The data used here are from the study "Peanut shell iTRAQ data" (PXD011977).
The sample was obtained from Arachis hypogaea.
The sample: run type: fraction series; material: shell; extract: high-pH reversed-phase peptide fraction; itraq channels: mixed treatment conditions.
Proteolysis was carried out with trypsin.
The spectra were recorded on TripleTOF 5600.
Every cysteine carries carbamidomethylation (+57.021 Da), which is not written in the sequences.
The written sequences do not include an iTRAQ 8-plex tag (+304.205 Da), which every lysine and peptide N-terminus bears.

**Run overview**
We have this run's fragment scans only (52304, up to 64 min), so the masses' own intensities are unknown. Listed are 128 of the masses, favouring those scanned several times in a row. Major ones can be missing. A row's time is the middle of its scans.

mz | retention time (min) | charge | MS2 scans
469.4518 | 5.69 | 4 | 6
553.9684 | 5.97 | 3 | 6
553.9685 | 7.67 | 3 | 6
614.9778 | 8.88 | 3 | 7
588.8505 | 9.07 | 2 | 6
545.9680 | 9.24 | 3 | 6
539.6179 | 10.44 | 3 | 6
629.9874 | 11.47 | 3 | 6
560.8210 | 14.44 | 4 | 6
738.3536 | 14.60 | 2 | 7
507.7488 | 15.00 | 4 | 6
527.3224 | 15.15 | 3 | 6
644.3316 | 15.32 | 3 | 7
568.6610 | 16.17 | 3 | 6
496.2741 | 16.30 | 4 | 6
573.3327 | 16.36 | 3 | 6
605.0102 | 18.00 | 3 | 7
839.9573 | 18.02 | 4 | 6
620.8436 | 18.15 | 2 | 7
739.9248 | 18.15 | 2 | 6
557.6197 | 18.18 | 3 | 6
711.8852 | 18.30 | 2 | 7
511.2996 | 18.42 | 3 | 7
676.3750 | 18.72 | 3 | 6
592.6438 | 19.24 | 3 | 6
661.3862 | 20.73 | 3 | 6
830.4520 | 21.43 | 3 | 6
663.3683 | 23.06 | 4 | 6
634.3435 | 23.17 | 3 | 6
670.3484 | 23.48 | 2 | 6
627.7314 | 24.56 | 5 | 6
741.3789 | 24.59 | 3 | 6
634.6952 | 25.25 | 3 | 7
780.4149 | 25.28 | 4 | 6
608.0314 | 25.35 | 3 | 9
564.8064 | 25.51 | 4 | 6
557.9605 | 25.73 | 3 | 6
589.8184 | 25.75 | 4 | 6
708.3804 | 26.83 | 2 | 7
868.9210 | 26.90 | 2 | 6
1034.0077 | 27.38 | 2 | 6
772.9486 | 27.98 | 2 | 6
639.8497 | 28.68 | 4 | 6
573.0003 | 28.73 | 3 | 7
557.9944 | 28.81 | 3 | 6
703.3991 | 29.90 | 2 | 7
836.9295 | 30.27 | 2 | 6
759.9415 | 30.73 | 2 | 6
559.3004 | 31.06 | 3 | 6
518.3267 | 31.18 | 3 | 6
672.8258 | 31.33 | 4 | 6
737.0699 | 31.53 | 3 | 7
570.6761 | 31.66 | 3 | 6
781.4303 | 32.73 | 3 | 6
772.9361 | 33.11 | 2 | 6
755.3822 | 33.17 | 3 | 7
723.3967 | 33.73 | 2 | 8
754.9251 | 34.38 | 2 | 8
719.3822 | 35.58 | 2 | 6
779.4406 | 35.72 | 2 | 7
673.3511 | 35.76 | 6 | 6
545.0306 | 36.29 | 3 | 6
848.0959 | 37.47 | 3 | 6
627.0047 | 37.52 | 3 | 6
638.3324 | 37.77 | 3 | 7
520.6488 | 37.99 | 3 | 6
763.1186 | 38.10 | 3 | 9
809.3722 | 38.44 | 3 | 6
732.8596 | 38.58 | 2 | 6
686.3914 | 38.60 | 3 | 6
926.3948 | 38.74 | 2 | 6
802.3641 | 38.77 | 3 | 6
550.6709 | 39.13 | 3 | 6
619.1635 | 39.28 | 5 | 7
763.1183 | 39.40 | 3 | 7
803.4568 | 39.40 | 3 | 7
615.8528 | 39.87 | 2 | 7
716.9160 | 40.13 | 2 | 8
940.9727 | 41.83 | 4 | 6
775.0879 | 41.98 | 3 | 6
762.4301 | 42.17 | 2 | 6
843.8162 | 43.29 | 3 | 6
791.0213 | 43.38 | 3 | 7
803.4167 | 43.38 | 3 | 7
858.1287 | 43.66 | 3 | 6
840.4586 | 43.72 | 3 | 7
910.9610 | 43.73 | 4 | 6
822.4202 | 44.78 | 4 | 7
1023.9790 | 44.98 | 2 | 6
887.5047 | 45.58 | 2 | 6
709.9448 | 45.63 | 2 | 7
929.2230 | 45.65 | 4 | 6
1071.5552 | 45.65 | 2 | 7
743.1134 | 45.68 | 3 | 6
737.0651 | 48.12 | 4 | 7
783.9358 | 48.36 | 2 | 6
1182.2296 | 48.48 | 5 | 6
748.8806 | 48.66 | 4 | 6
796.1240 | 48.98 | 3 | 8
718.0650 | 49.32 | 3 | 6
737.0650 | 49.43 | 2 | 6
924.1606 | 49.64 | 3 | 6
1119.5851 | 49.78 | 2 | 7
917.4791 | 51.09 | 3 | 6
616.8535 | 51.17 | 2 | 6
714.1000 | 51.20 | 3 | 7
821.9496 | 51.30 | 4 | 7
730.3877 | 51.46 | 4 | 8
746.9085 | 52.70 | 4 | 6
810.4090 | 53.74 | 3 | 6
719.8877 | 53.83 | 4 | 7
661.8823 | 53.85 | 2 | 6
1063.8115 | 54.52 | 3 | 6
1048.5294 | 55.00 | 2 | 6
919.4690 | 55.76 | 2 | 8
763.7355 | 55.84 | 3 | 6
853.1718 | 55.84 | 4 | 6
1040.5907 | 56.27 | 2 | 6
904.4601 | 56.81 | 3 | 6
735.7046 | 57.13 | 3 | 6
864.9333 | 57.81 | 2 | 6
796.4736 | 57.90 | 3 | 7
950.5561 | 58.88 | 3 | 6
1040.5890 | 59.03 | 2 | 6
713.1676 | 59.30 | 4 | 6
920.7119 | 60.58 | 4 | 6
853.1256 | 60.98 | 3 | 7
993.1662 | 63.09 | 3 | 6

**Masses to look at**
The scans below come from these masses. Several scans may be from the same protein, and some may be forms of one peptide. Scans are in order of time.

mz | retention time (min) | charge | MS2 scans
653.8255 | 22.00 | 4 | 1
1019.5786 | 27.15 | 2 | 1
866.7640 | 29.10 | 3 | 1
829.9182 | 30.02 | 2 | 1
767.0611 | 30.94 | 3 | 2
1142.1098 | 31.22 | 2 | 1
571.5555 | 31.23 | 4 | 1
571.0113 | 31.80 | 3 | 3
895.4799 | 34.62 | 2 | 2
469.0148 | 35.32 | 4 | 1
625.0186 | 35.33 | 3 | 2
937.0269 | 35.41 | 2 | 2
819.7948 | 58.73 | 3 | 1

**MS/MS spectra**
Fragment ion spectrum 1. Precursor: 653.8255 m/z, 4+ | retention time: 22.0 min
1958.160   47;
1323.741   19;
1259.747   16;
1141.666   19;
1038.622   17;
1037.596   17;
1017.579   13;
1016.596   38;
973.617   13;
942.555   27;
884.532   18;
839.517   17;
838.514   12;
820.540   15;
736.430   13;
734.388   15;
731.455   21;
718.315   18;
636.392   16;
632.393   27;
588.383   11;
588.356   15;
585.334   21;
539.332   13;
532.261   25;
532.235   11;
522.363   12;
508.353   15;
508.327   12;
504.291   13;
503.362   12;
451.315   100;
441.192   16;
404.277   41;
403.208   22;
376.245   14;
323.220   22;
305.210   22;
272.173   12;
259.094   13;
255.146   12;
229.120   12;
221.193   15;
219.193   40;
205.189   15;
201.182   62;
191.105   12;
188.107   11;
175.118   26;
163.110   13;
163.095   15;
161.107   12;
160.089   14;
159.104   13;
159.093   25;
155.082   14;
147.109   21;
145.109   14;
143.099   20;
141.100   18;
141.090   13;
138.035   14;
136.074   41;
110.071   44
Candidates:
1. KM[Oxidation]PGMPGIDNDNWEMPR, medium
2. KMPGM[Oxidation]PGIDNDNWEMPR, very low
Source protein: MI domain-containing protein (Ahy_A01g001384, A0A445EN38)
Peak labels for the first candidate:
175.12	y1
272.17	y2
403.21	y3
532.26	y4
884.53	b2
1038.62	b4
585.33	b5^2
1323.74	b7
255.15	y2-NH3
159.09	W immonium
305.21	cleaved tag

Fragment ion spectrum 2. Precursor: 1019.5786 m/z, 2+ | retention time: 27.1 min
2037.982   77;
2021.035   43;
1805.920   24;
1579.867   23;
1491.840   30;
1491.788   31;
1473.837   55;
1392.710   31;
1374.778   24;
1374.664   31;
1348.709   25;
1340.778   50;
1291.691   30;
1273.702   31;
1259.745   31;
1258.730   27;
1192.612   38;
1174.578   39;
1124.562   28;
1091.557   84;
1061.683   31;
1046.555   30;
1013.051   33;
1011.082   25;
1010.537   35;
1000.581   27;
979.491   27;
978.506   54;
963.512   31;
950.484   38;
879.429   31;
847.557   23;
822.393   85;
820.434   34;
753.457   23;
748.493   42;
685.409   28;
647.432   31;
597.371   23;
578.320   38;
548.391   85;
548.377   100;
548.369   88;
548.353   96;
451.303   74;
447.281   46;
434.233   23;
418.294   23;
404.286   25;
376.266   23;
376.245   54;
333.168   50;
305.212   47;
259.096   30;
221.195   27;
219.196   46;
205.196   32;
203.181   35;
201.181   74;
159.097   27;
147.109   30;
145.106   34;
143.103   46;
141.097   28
Candidates:
1. AAMENGVLTVTVPK, fairly high
Source protein: SHSP domain-containing protein (Ahy_A03g011517, A0A445DQZ1)
Peak labels:
548.37	y2
647.43	y3
748.49	y4
847.56	y5
1061.68	y7
376.25	b1
447.28	b2
578.32	b3
1174.58	b9-NH3
1011.08	parent-NH3^2
305.21	cleaved tag

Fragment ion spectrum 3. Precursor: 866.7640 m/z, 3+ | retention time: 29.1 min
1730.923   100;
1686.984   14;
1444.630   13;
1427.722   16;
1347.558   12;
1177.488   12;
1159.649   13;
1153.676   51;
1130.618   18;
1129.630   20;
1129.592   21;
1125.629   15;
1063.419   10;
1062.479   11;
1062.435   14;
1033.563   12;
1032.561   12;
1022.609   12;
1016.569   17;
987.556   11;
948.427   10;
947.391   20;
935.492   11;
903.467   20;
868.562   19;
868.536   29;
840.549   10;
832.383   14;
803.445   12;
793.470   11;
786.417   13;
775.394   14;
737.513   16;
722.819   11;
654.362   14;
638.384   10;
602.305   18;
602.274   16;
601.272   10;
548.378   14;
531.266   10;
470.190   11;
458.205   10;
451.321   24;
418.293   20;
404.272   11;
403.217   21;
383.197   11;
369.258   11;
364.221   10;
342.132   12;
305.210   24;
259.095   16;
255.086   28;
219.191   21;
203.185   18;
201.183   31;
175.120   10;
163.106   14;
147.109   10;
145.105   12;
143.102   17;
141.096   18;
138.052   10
Candidates:
1. KMPGMPGIDN[Deamidated]DNWEMPR via the M+1 peak, fairly high
Source protein: MI domain-containing protein (Ahy_A01g001384, A0A445EN38)
Peak labels:
175.12	y1
403.22	y3
832.38	y6
947.39	y7
1062.44	y8
1347.56	y11
1444.63	y12
722.82	y12^2
737.51	b1
369.26	b1^2
868.56	b2
1022.61	b4
1153.68	b5
654.36	b7^2
840.55	a2
383.20	PGID internal

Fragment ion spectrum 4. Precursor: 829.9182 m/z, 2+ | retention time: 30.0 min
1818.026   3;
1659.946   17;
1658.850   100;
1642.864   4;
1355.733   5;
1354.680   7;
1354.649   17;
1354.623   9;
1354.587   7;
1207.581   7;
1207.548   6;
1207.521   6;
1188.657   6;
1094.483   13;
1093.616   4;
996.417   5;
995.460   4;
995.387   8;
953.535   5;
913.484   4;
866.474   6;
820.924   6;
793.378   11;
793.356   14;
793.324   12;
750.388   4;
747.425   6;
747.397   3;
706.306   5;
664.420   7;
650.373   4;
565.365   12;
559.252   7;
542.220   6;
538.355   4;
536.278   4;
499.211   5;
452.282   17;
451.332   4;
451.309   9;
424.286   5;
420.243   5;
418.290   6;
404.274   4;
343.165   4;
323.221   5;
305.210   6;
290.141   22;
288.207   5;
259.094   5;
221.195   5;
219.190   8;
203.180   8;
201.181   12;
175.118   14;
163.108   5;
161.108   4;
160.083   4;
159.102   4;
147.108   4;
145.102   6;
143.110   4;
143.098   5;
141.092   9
Candidates:
1. FLVSDSFPGN[Deamidated]DR, fairly high
Source protein: NADP-dependent glyceraldehyde-3-phosphate dehydrogenase (Ahy_A06g030536, A0A445CWK8)
Peak labels:
175.12	y1
290.14	y2
559.25	y5
706.31	y6
793.36	y7
995.39	y9
1094.48	y10
1207.55	y11
452.28	b1
565.37	b2
953.54	b6
542.22	y5-NH3
424.29	a1
820.92	parent-H2O^2
305.21	cleaved tag

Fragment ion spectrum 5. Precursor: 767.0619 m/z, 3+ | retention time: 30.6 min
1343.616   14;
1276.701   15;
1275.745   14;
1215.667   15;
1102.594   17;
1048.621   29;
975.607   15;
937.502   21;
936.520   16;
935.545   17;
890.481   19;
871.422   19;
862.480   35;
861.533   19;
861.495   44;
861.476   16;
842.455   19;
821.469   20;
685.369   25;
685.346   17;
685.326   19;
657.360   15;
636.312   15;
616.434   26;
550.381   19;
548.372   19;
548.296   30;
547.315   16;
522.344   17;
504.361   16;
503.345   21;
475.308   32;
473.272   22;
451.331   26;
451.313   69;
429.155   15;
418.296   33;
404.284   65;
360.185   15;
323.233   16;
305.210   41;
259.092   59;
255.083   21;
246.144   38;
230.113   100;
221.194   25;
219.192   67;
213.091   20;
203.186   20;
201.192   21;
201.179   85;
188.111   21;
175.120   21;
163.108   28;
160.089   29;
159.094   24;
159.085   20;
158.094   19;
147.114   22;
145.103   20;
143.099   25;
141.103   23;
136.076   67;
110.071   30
Candidates:
1. ENHWLDDGAYLMVK, fairly high
Source protein: phosphoglucomutase (alpha-D-glucose-1,6-bisphosphate-dependent) (Ahy_A09g041484, A0A445BCX8)
Peak labels:
451.31	y1
550.38	y2
548.30	b2
685.35	b3
871.42	b4
636.31	b8^2
657.36	a3
110.07	H immonium
136.08	Y immonium
159.09	W immonium
305.21	cleaved tag

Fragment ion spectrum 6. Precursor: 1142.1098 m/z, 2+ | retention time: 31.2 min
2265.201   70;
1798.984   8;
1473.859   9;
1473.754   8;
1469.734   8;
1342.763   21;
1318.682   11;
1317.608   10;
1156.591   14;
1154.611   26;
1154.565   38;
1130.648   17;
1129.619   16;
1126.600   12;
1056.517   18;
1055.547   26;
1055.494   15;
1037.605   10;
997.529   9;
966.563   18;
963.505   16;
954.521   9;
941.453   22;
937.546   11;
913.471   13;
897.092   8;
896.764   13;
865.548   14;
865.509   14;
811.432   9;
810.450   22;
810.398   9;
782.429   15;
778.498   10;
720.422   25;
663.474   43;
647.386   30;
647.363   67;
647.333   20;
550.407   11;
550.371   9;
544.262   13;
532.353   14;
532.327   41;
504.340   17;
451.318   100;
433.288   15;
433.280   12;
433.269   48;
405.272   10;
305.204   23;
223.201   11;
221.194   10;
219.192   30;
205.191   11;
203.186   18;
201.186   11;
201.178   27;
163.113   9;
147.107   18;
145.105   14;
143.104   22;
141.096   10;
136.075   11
Candidates:
1. QVDYMNVYTSDLVK, high
Source protein: phosphoglucomutase (alpha-D-glucose-1,6-bisphosphate-dependent) (Ahy_A09g041484, A0A445BCX8)
Peak labels:
451.32	y1
663.47	y3
778.50	y4
865.51	y5
966.56	y6
1129.62	y7
1342.76	y9
433.27	b1
532.33	b2
647.36	b3
941.45	b5
1055.49	b6
1154.57	b7
810.40	y11-NH3^2
405.27	a1
504.34	a2
913.47	a5
136.08	Y immonium

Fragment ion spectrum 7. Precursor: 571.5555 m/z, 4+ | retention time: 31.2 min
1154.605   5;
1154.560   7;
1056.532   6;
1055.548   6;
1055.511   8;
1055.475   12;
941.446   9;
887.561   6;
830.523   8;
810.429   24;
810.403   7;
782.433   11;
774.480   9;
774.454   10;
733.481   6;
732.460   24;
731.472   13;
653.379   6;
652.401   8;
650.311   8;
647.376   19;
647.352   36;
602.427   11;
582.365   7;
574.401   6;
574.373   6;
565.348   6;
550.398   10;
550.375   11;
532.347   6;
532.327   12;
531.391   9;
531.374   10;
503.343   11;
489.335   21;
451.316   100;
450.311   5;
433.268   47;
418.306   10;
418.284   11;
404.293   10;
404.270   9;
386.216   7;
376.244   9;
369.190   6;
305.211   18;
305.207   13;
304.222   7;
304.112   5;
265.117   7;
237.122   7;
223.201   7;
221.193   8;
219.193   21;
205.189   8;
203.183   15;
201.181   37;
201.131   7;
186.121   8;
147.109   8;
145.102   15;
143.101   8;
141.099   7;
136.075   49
Same neutral mass as scan 6, at another charge and at about the same time. Recurring here: that scan's b1, b3, b6, b7 and y1.
Candidates:
1. QVDYMNVYTSDLVK, high
Source protein: phosphoglucomutase (alpha-D-glucose-1,6-bisphosphate-dependent) (Ahy_A09g041484, A0A445BCX8)
Peak labels:
451.32	y1
433.27	b1
532.35	b2
647.38	b3
810.43	b4
1055.51	b6
1154.56	b7
782.43	a4
304.11	TSD internal
136.08	Y immonium
305.21	cleaved tag

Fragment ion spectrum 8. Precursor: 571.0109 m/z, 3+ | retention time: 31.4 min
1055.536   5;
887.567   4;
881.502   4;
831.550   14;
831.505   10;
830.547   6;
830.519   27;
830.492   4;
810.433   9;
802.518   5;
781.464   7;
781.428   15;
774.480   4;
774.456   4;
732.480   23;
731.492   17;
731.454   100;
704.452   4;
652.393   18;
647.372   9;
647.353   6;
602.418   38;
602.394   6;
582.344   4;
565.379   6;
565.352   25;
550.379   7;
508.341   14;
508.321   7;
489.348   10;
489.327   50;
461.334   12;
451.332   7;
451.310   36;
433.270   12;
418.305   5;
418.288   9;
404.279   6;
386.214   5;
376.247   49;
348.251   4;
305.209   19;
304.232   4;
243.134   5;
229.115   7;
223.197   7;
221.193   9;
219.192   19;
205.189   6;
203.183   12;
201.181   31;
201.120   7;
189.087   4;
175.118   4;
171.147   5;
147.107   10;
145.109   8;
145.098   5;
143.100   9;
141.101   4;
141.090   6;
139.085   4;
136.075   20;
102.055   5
Candidates: no peptide assigned

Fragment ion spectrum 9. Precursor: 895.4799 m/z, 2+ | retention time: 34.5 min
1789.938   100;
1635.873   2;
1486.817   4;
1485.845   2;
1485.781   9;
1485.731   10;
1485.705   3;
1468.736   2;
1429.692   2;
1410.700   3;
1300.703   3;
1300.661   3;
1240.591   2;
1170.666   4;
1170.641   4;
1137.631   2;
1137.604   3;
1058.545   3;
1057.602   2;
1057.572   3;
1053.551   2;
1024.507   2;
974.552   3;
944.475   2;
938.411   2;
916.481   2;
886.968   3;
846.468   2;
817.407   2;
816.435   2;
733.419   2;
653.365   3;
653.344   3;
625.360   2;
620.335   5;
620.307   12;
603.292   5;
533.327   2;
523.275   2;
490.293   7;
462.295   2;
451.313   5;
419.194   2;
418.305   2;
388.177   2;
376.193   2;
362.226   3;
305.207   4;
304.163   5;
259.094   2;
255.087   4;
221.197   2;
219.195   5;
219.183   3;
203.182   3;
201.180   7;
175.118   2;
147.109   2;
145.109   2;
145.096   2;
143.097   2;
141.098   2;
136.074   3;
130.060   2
Candidates:
1. GQYYQLLPFGSGR, high
Source protein: Beta-amyrin 24-hydroxylase CYP93E4 (Ahy_Scaffold2g107625, A0A088LHH3)
Peak labels:
175.12	y1
376.19	y4
620.31	y6
846.47	y8
974.55	y9
1137.60	y10
1300.66	y11
490.29	b2
653.37	b3
816.44	b4
944.48	b5
1057.57	b6
1170.64	b7
603.29	y6-NH3
1410.70	y12-H2O
462.30	a2
625.36	a3
916.48	a5
886.97	parent-NH3^2
136.07	Y immonium

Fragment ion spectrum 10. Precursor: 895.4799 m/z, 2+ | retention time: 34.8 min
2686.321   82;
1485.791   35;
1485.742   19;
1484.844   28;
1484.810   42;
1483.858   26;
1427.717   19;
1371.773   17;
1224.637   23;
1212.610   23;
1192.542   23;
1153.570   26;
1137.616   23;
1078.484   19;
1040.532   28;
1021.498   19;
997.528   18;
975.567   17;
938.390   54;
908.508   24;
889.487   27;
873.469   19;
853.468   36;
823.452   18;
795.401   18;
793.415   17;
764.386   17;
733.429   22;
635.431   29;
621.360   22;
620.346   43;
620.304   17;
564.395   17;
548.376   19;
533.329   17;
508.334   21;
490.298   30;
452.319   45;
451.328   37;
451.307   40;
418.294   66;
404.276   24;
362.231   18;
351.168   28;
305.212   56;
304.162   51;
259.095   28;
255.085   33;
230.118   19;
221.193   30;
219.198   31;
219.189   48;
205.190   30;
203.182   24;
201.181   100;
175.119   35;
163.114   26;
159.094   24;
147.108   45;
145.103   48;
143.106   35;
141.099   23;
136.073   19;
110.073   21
The same precursor as scan 9 and at about the same time. Recurring here: that scan's b2, y1, y6 and y10.
Candidates:
1. GQYYQLLPFGSGR, fairly high
Source protein: Beta-amyrin 24-hydroxylase CYP93E4 (Ahy_Scaffold2g107625, A0A088LHH3)
Peak labels:
175.12	y1
620.30	y6
1137.62	y10
362.23	b1
490.30	b2
1040.53	b6-NH3
136.07	Y immonium
305.21	cleaved tag

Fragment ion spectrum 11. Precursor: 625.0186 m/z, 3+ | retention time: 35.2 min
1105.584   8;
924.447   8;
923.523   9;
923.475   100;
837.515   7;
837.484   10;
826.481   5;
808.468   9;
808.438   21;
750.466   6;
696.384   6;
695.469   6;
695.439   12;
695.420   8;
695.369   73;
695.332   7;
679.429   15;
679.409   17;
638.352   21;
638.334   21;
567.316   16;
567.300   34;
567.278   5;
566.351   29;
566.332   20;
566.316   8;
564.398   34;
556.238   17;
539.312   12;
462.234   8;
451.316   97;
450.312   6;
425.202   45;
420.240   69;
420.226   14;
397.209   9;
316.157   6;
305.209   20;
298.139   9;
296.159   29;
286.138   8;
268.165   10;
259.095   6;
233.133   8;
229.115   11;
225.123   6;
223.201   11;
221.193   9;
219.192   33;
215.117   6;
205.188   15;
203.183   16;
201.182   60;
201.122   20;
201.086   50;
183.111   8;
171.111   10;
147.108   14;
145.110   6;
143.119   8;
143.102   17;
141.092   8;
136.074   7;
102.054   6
Candidates:
1. DFAGLDISALDK, high
Source protein: phosphoglucomutase (alpha-D-glucose-1,6-bisphosphate-dependent) (Ahy_A09g041484, A0A445BCX8)
Peak labels:
451.32	y1
566.35	y2
679.43	y3
750.47	y4
837.48	y5
420.24	b1
567.30	b2
638.35	b3
695.37	b4
808.44	b5
923.48	b6
1105.58	b8-H2O
539.31	a2
143.12	GL-CO internal
171.11	GL internal
183.11	IS-H2O internal
201.12	IS internal
286.14	GLD internal

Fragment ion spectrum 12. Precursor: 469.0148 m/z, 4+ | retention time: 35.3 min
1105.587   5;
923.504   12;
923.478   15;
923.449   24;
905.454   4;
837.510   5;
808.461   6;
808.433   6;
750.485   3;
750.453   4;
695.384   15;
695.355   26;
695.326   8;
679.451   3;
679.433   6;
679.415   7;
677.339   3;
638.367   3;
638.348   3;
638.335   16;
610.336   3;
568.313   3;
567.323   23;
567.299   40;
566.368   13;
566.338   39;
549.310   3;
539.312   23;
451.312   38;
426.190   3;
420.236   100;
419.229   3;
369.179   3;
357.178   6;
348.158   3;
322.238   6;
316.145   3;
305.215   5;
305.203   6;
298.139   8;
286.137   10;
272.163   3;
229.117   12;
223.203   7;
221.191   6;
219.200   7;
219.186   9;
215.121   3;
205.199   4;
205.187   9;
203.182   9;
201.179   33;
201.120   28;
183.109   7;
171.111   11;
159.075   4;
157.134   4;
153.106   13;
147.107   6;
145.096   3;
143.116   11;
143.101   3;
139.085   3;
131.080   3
Same neutral mass as scan 11, in a different charge state and at about the same time. Recurring here: scan 11's b2, b3, b4, b6, y1, y2, y3 and y4.
Candidates:
1. DFAGLDISALDK, high
Source protein: phosphoglucomutase (alpha-D-glucose-1,6-bisphosphate-dependent) (Ahy_A09g041484, A0A445BCX8)
Peak labels:
451.31	y1
566.34	y2
679.43	y3
750.45	y4
837.51	y5
420.24	b1
567.30	b2
638.35	b3
695.36	b4
808.46	b5
923.48	b6
549.31	y2-NH3
677.34	b4-H2O
905.45	b6-H2O
1105.59	b8-H2O
539.31	a2
610.34	a3
131.08	SA-CO internal
143.12	GL-CO internal
159.08	SA internal
171.11	GL internal
201.12	IS internal
229.12	LD internal
286.14	GLD internal
298.14	DIS-H2O internal
316.15	DIS internal

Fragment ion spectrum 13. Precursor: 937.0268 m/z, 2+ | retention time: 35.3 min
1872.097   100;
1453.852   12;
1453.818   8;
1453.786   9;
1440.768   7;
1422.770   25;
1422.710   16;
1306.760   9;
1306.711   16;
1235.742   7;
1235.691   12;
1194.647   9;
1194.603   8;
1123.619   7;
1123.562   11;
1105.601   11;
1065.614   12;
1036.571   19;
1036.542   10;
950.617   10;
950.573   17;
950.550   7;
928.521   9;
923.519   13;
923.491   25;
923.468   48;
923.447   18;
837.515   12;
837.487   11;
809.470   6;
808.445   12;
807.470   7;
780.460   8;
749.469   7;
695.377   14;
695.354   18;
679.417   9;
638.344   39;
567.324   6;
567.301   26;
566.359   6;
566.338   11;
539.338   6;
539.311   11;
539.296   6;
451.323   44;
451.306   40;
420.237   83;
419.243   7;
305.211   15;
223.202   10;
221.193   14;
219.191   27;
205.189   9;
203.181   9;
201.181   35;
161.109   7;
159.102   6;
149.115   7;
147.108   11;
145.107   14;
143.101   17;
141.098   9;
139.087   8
Same neutral mass as scan 11, at another charge and at about the same time. The peaks in common include that scan's b3, b4, b5, b6, y1, y2, y3 and y5.
Candidates:
1. DFAGLDISALDK, high
Source protein: phosphoglucomutase (alpha-D-glucose-1,6-bisphosphate-dependent) (Ahy_A09g041484, A0A445BCX8)
Peak labels:
451.32	y1
566.34	y2
679.42	y3
837.49	y5
950.57	y6
1065.61	y7
1235.69	y9
1306.76	y10
1453.82	y11
420.24	b1
567.30	b2
638.34	b3
695.38	b4
808.45	b5
923.47	b6
1036.57	b7
1194.65	b9
1422.77	b11
1105.60	b8-H2O
539.31	a2
928.52	parent-NH3^2
305.21	cleaved tag

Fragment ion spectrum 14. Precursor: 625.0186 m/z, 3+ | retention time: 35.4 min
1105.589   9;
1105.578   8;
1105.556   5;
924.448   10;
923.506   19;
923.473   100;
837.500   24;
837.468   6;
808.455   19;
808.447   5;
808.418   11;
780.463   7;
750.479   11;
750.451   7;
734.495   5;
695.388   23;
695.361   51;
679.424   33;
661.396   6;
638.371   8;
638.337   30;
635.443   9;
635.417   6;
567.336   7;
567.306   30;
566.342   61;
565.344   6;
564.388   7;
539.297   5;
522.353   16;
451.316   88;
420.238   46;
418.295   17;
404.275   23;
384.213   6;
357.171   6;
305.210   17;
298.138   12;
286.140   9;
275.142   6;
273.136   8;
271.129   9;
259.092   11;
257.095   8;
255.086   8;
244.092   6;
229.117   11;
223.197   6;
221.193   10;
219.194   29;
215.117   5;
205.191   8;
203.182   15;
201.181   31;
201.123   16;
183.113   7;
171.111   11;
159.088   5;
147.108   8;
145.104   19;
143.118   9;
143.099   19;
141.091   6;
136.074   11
Same precursor as scan 11 and at about the same time. Recurring here: that scan's b3, b4, b5, b6, y1, y2, y3 and y5.
Candidates:
1. DFAGLDISALDK, high
Source protein: phosphoglucomutase (alpha-D-glucose-1,6-bisphosphate-dependent) (Ahy_A09g041484, A0A445BCX8)
Peak labels:
451.32	y1
566.34	y2
679.42	y3
837.50	y5
420.24	b1
567.31	b2
638.34	b3
695.36	b4
808.45	b5
923.47	b6
1105.58	b8-H2O
143.12	GL-CO internal
171.11	GL internal
183.11	IS-H2O internal
201.12	IS internal
229.12	LD internal
286.14	GLD internal
305.21	cleaved tag

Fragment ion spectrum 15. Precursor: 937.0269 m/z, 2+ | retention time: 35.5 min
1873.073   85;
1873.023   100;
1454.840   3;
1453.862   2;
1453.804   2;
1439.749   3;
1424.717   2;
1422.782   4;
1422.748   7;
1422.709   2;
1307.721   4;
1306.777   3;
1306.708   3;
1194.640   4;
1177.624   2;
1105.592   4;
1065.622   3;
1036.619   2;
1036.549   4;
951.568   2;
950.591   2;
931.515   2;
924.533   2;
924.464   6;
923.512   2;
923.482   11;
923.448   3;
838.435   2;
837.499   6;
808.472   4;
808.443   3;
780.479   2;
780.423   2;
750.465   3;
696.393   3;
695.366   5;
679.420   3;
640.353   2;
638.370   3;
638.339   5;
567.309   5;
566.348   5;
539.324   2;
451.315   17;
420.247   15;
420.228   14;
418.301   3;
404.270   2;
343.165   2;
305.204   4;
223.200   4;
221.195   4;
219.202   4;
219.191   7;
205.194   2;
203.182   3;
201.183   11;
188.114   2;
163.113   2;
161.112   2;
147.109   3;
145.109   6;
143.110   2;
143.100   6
The same precursor as scan 13 and at about the same time. Shared peaks include that scan's y1, y2, y3, y5, y6, y7, y10 and y11.
Candidates:
1. DFAGLDISALDK, high
Source protein: phosphoglucomutase (alpha-D-glucose-1,6-bisphosphate-dependent) (Ahy_A09g041484, A0A445BCX8)
Peak labels:
451.32	y1
566.35	y2
679.42	y3
750.47	y4
837.50	y5
950.59	y6
1065.62	y7
1306.78	y10
1453.80	y11
420.25	b1
567.31	b2
638.34	b3
695.37	b4
808.44	b5
923.48	b6
1036.55	b7
1194.64	b9
1307.72	b10
1422.75	b11
1105.59	b8-H2O

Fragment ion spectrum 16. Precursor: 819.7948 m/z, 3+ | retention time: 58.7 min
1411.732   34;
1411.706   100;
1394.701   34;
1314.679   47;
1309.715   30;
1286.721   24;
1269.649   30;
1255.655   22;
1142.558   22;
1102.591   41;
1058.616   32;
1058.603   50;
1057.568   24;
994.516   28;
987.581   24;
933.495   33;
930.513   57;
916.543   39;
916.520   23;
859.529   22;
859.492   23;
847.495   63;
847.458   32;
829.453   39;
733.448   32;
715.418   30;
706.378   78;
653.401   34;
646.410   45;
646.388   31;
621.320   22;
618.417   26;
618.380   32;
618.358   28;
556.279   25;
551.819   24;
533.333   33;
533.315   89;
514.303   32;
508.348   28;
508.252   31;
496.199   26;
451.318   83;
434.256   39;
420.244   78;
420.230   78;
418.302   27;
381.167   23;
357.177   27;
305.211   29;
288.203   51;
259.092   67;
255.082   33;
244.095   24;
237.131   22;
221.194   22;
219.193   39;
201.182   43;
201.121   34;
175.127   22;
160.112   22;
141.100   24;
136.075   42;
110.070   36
Candidates:
1. ELALQQALDQITSSFGK, high
Source protein: RecA family profile 2 domain-containing protein (Ahy_B01g054970, A0A445AUQ4)
Peak labels:
451.32	y1
508.35	y2
930.51	y6
434.26	b1
618.38	b3
859.53	b5
987.58	b6
1058.62	b7
1286.72	b9
1269.65	y9-NH3
305.21	cleaved tag

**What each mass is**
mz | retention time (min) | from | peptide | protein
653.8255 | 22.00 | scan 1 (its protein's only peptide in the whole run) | KM[Oxidation]PGMPGIDNDNWEMPR (site uncertain) | MI domain-containing protein (A0A445EN38) (rests on one peptide)
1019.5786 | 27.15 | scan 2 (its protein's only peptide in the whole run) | AAMENGVLTVTVPK | SHSP domain-containing protein (A0A445DQZ1) (rests on one peptide)
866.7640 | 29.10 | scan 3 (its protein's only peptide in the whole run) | KMPGMPGIDN[Deamidated]DNWEMPR via the M+1 peak | MI domain-containing protein (A0A445EN38) (rests on one peptide)
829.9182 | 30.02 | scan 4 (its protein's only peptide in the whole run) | FLVSDSFPGN[Deamidated]DR | NADP-dependent glyceraldehyde-3-phosphate dehydrogenase (A0A445CWK8) (rests on one peptide)
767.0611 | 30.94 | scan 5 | ENHWLDDGAYLMVK | phosphoglucomutase (alpha-D-glucose-1,6-bisphosphate-dependent) (A0A445BCX8)
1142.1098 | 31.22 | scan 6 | QVDYMNVYTSDLVK | phosphoglucomutase (alpha-D-glucose-1,6-bisphosphate-dependent) (A0A445BCX8)
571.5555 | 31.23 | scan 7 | QVDYMNVYTSDLVK | phosphoglucomutase (alpha-D-glucose-1,6-bisphosphate-dependent) (A0A445BCX8)
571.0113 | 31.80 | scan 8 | unlabelled | -
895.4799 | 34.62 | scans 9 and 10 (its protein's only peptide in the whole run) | GQYYQLLPFGSGR | Beta-amyrin 24-hydroxylase CYP93E4 (A0A088LHH3) (rests on one peptide)
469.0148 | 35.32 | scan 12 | DFAGLDISALDK | phosphoglucomutase (alpha-D-glucose-1,6-bisphosphate-dependent) (A0A445BCX8)
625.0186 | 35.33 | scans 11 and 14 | DFAGLDISALDK | phosphoglucomutase (alpha-D-glucose-1,6-bisphosphate-dependent) (A0A445BCX8)
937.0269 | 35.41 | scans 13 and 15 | DFAGLDISALDK | phosphoglucomutase (alpha-D-glucose-1,6-bisphosphate-dependent) (A0A445BCX8)
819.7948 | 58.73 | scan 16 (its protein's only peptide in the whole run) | ELALQQALDQITSSFGK | RecA family profile 2 domain-containing protein (A0A445AUQ4) (rests on one peptide)

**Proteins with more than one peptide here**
- Scans 5, 6, 7, 11, 12, 13, 14 and 15: 3 peptides of phosphoglucomutase (alpha-D-glucose-1,6-bisphosphate-dependent) (Ahy_A09g041484, A0A445BCX8). These scans cover residues 273-286, 470-483 and 611-622 of its 654 residues.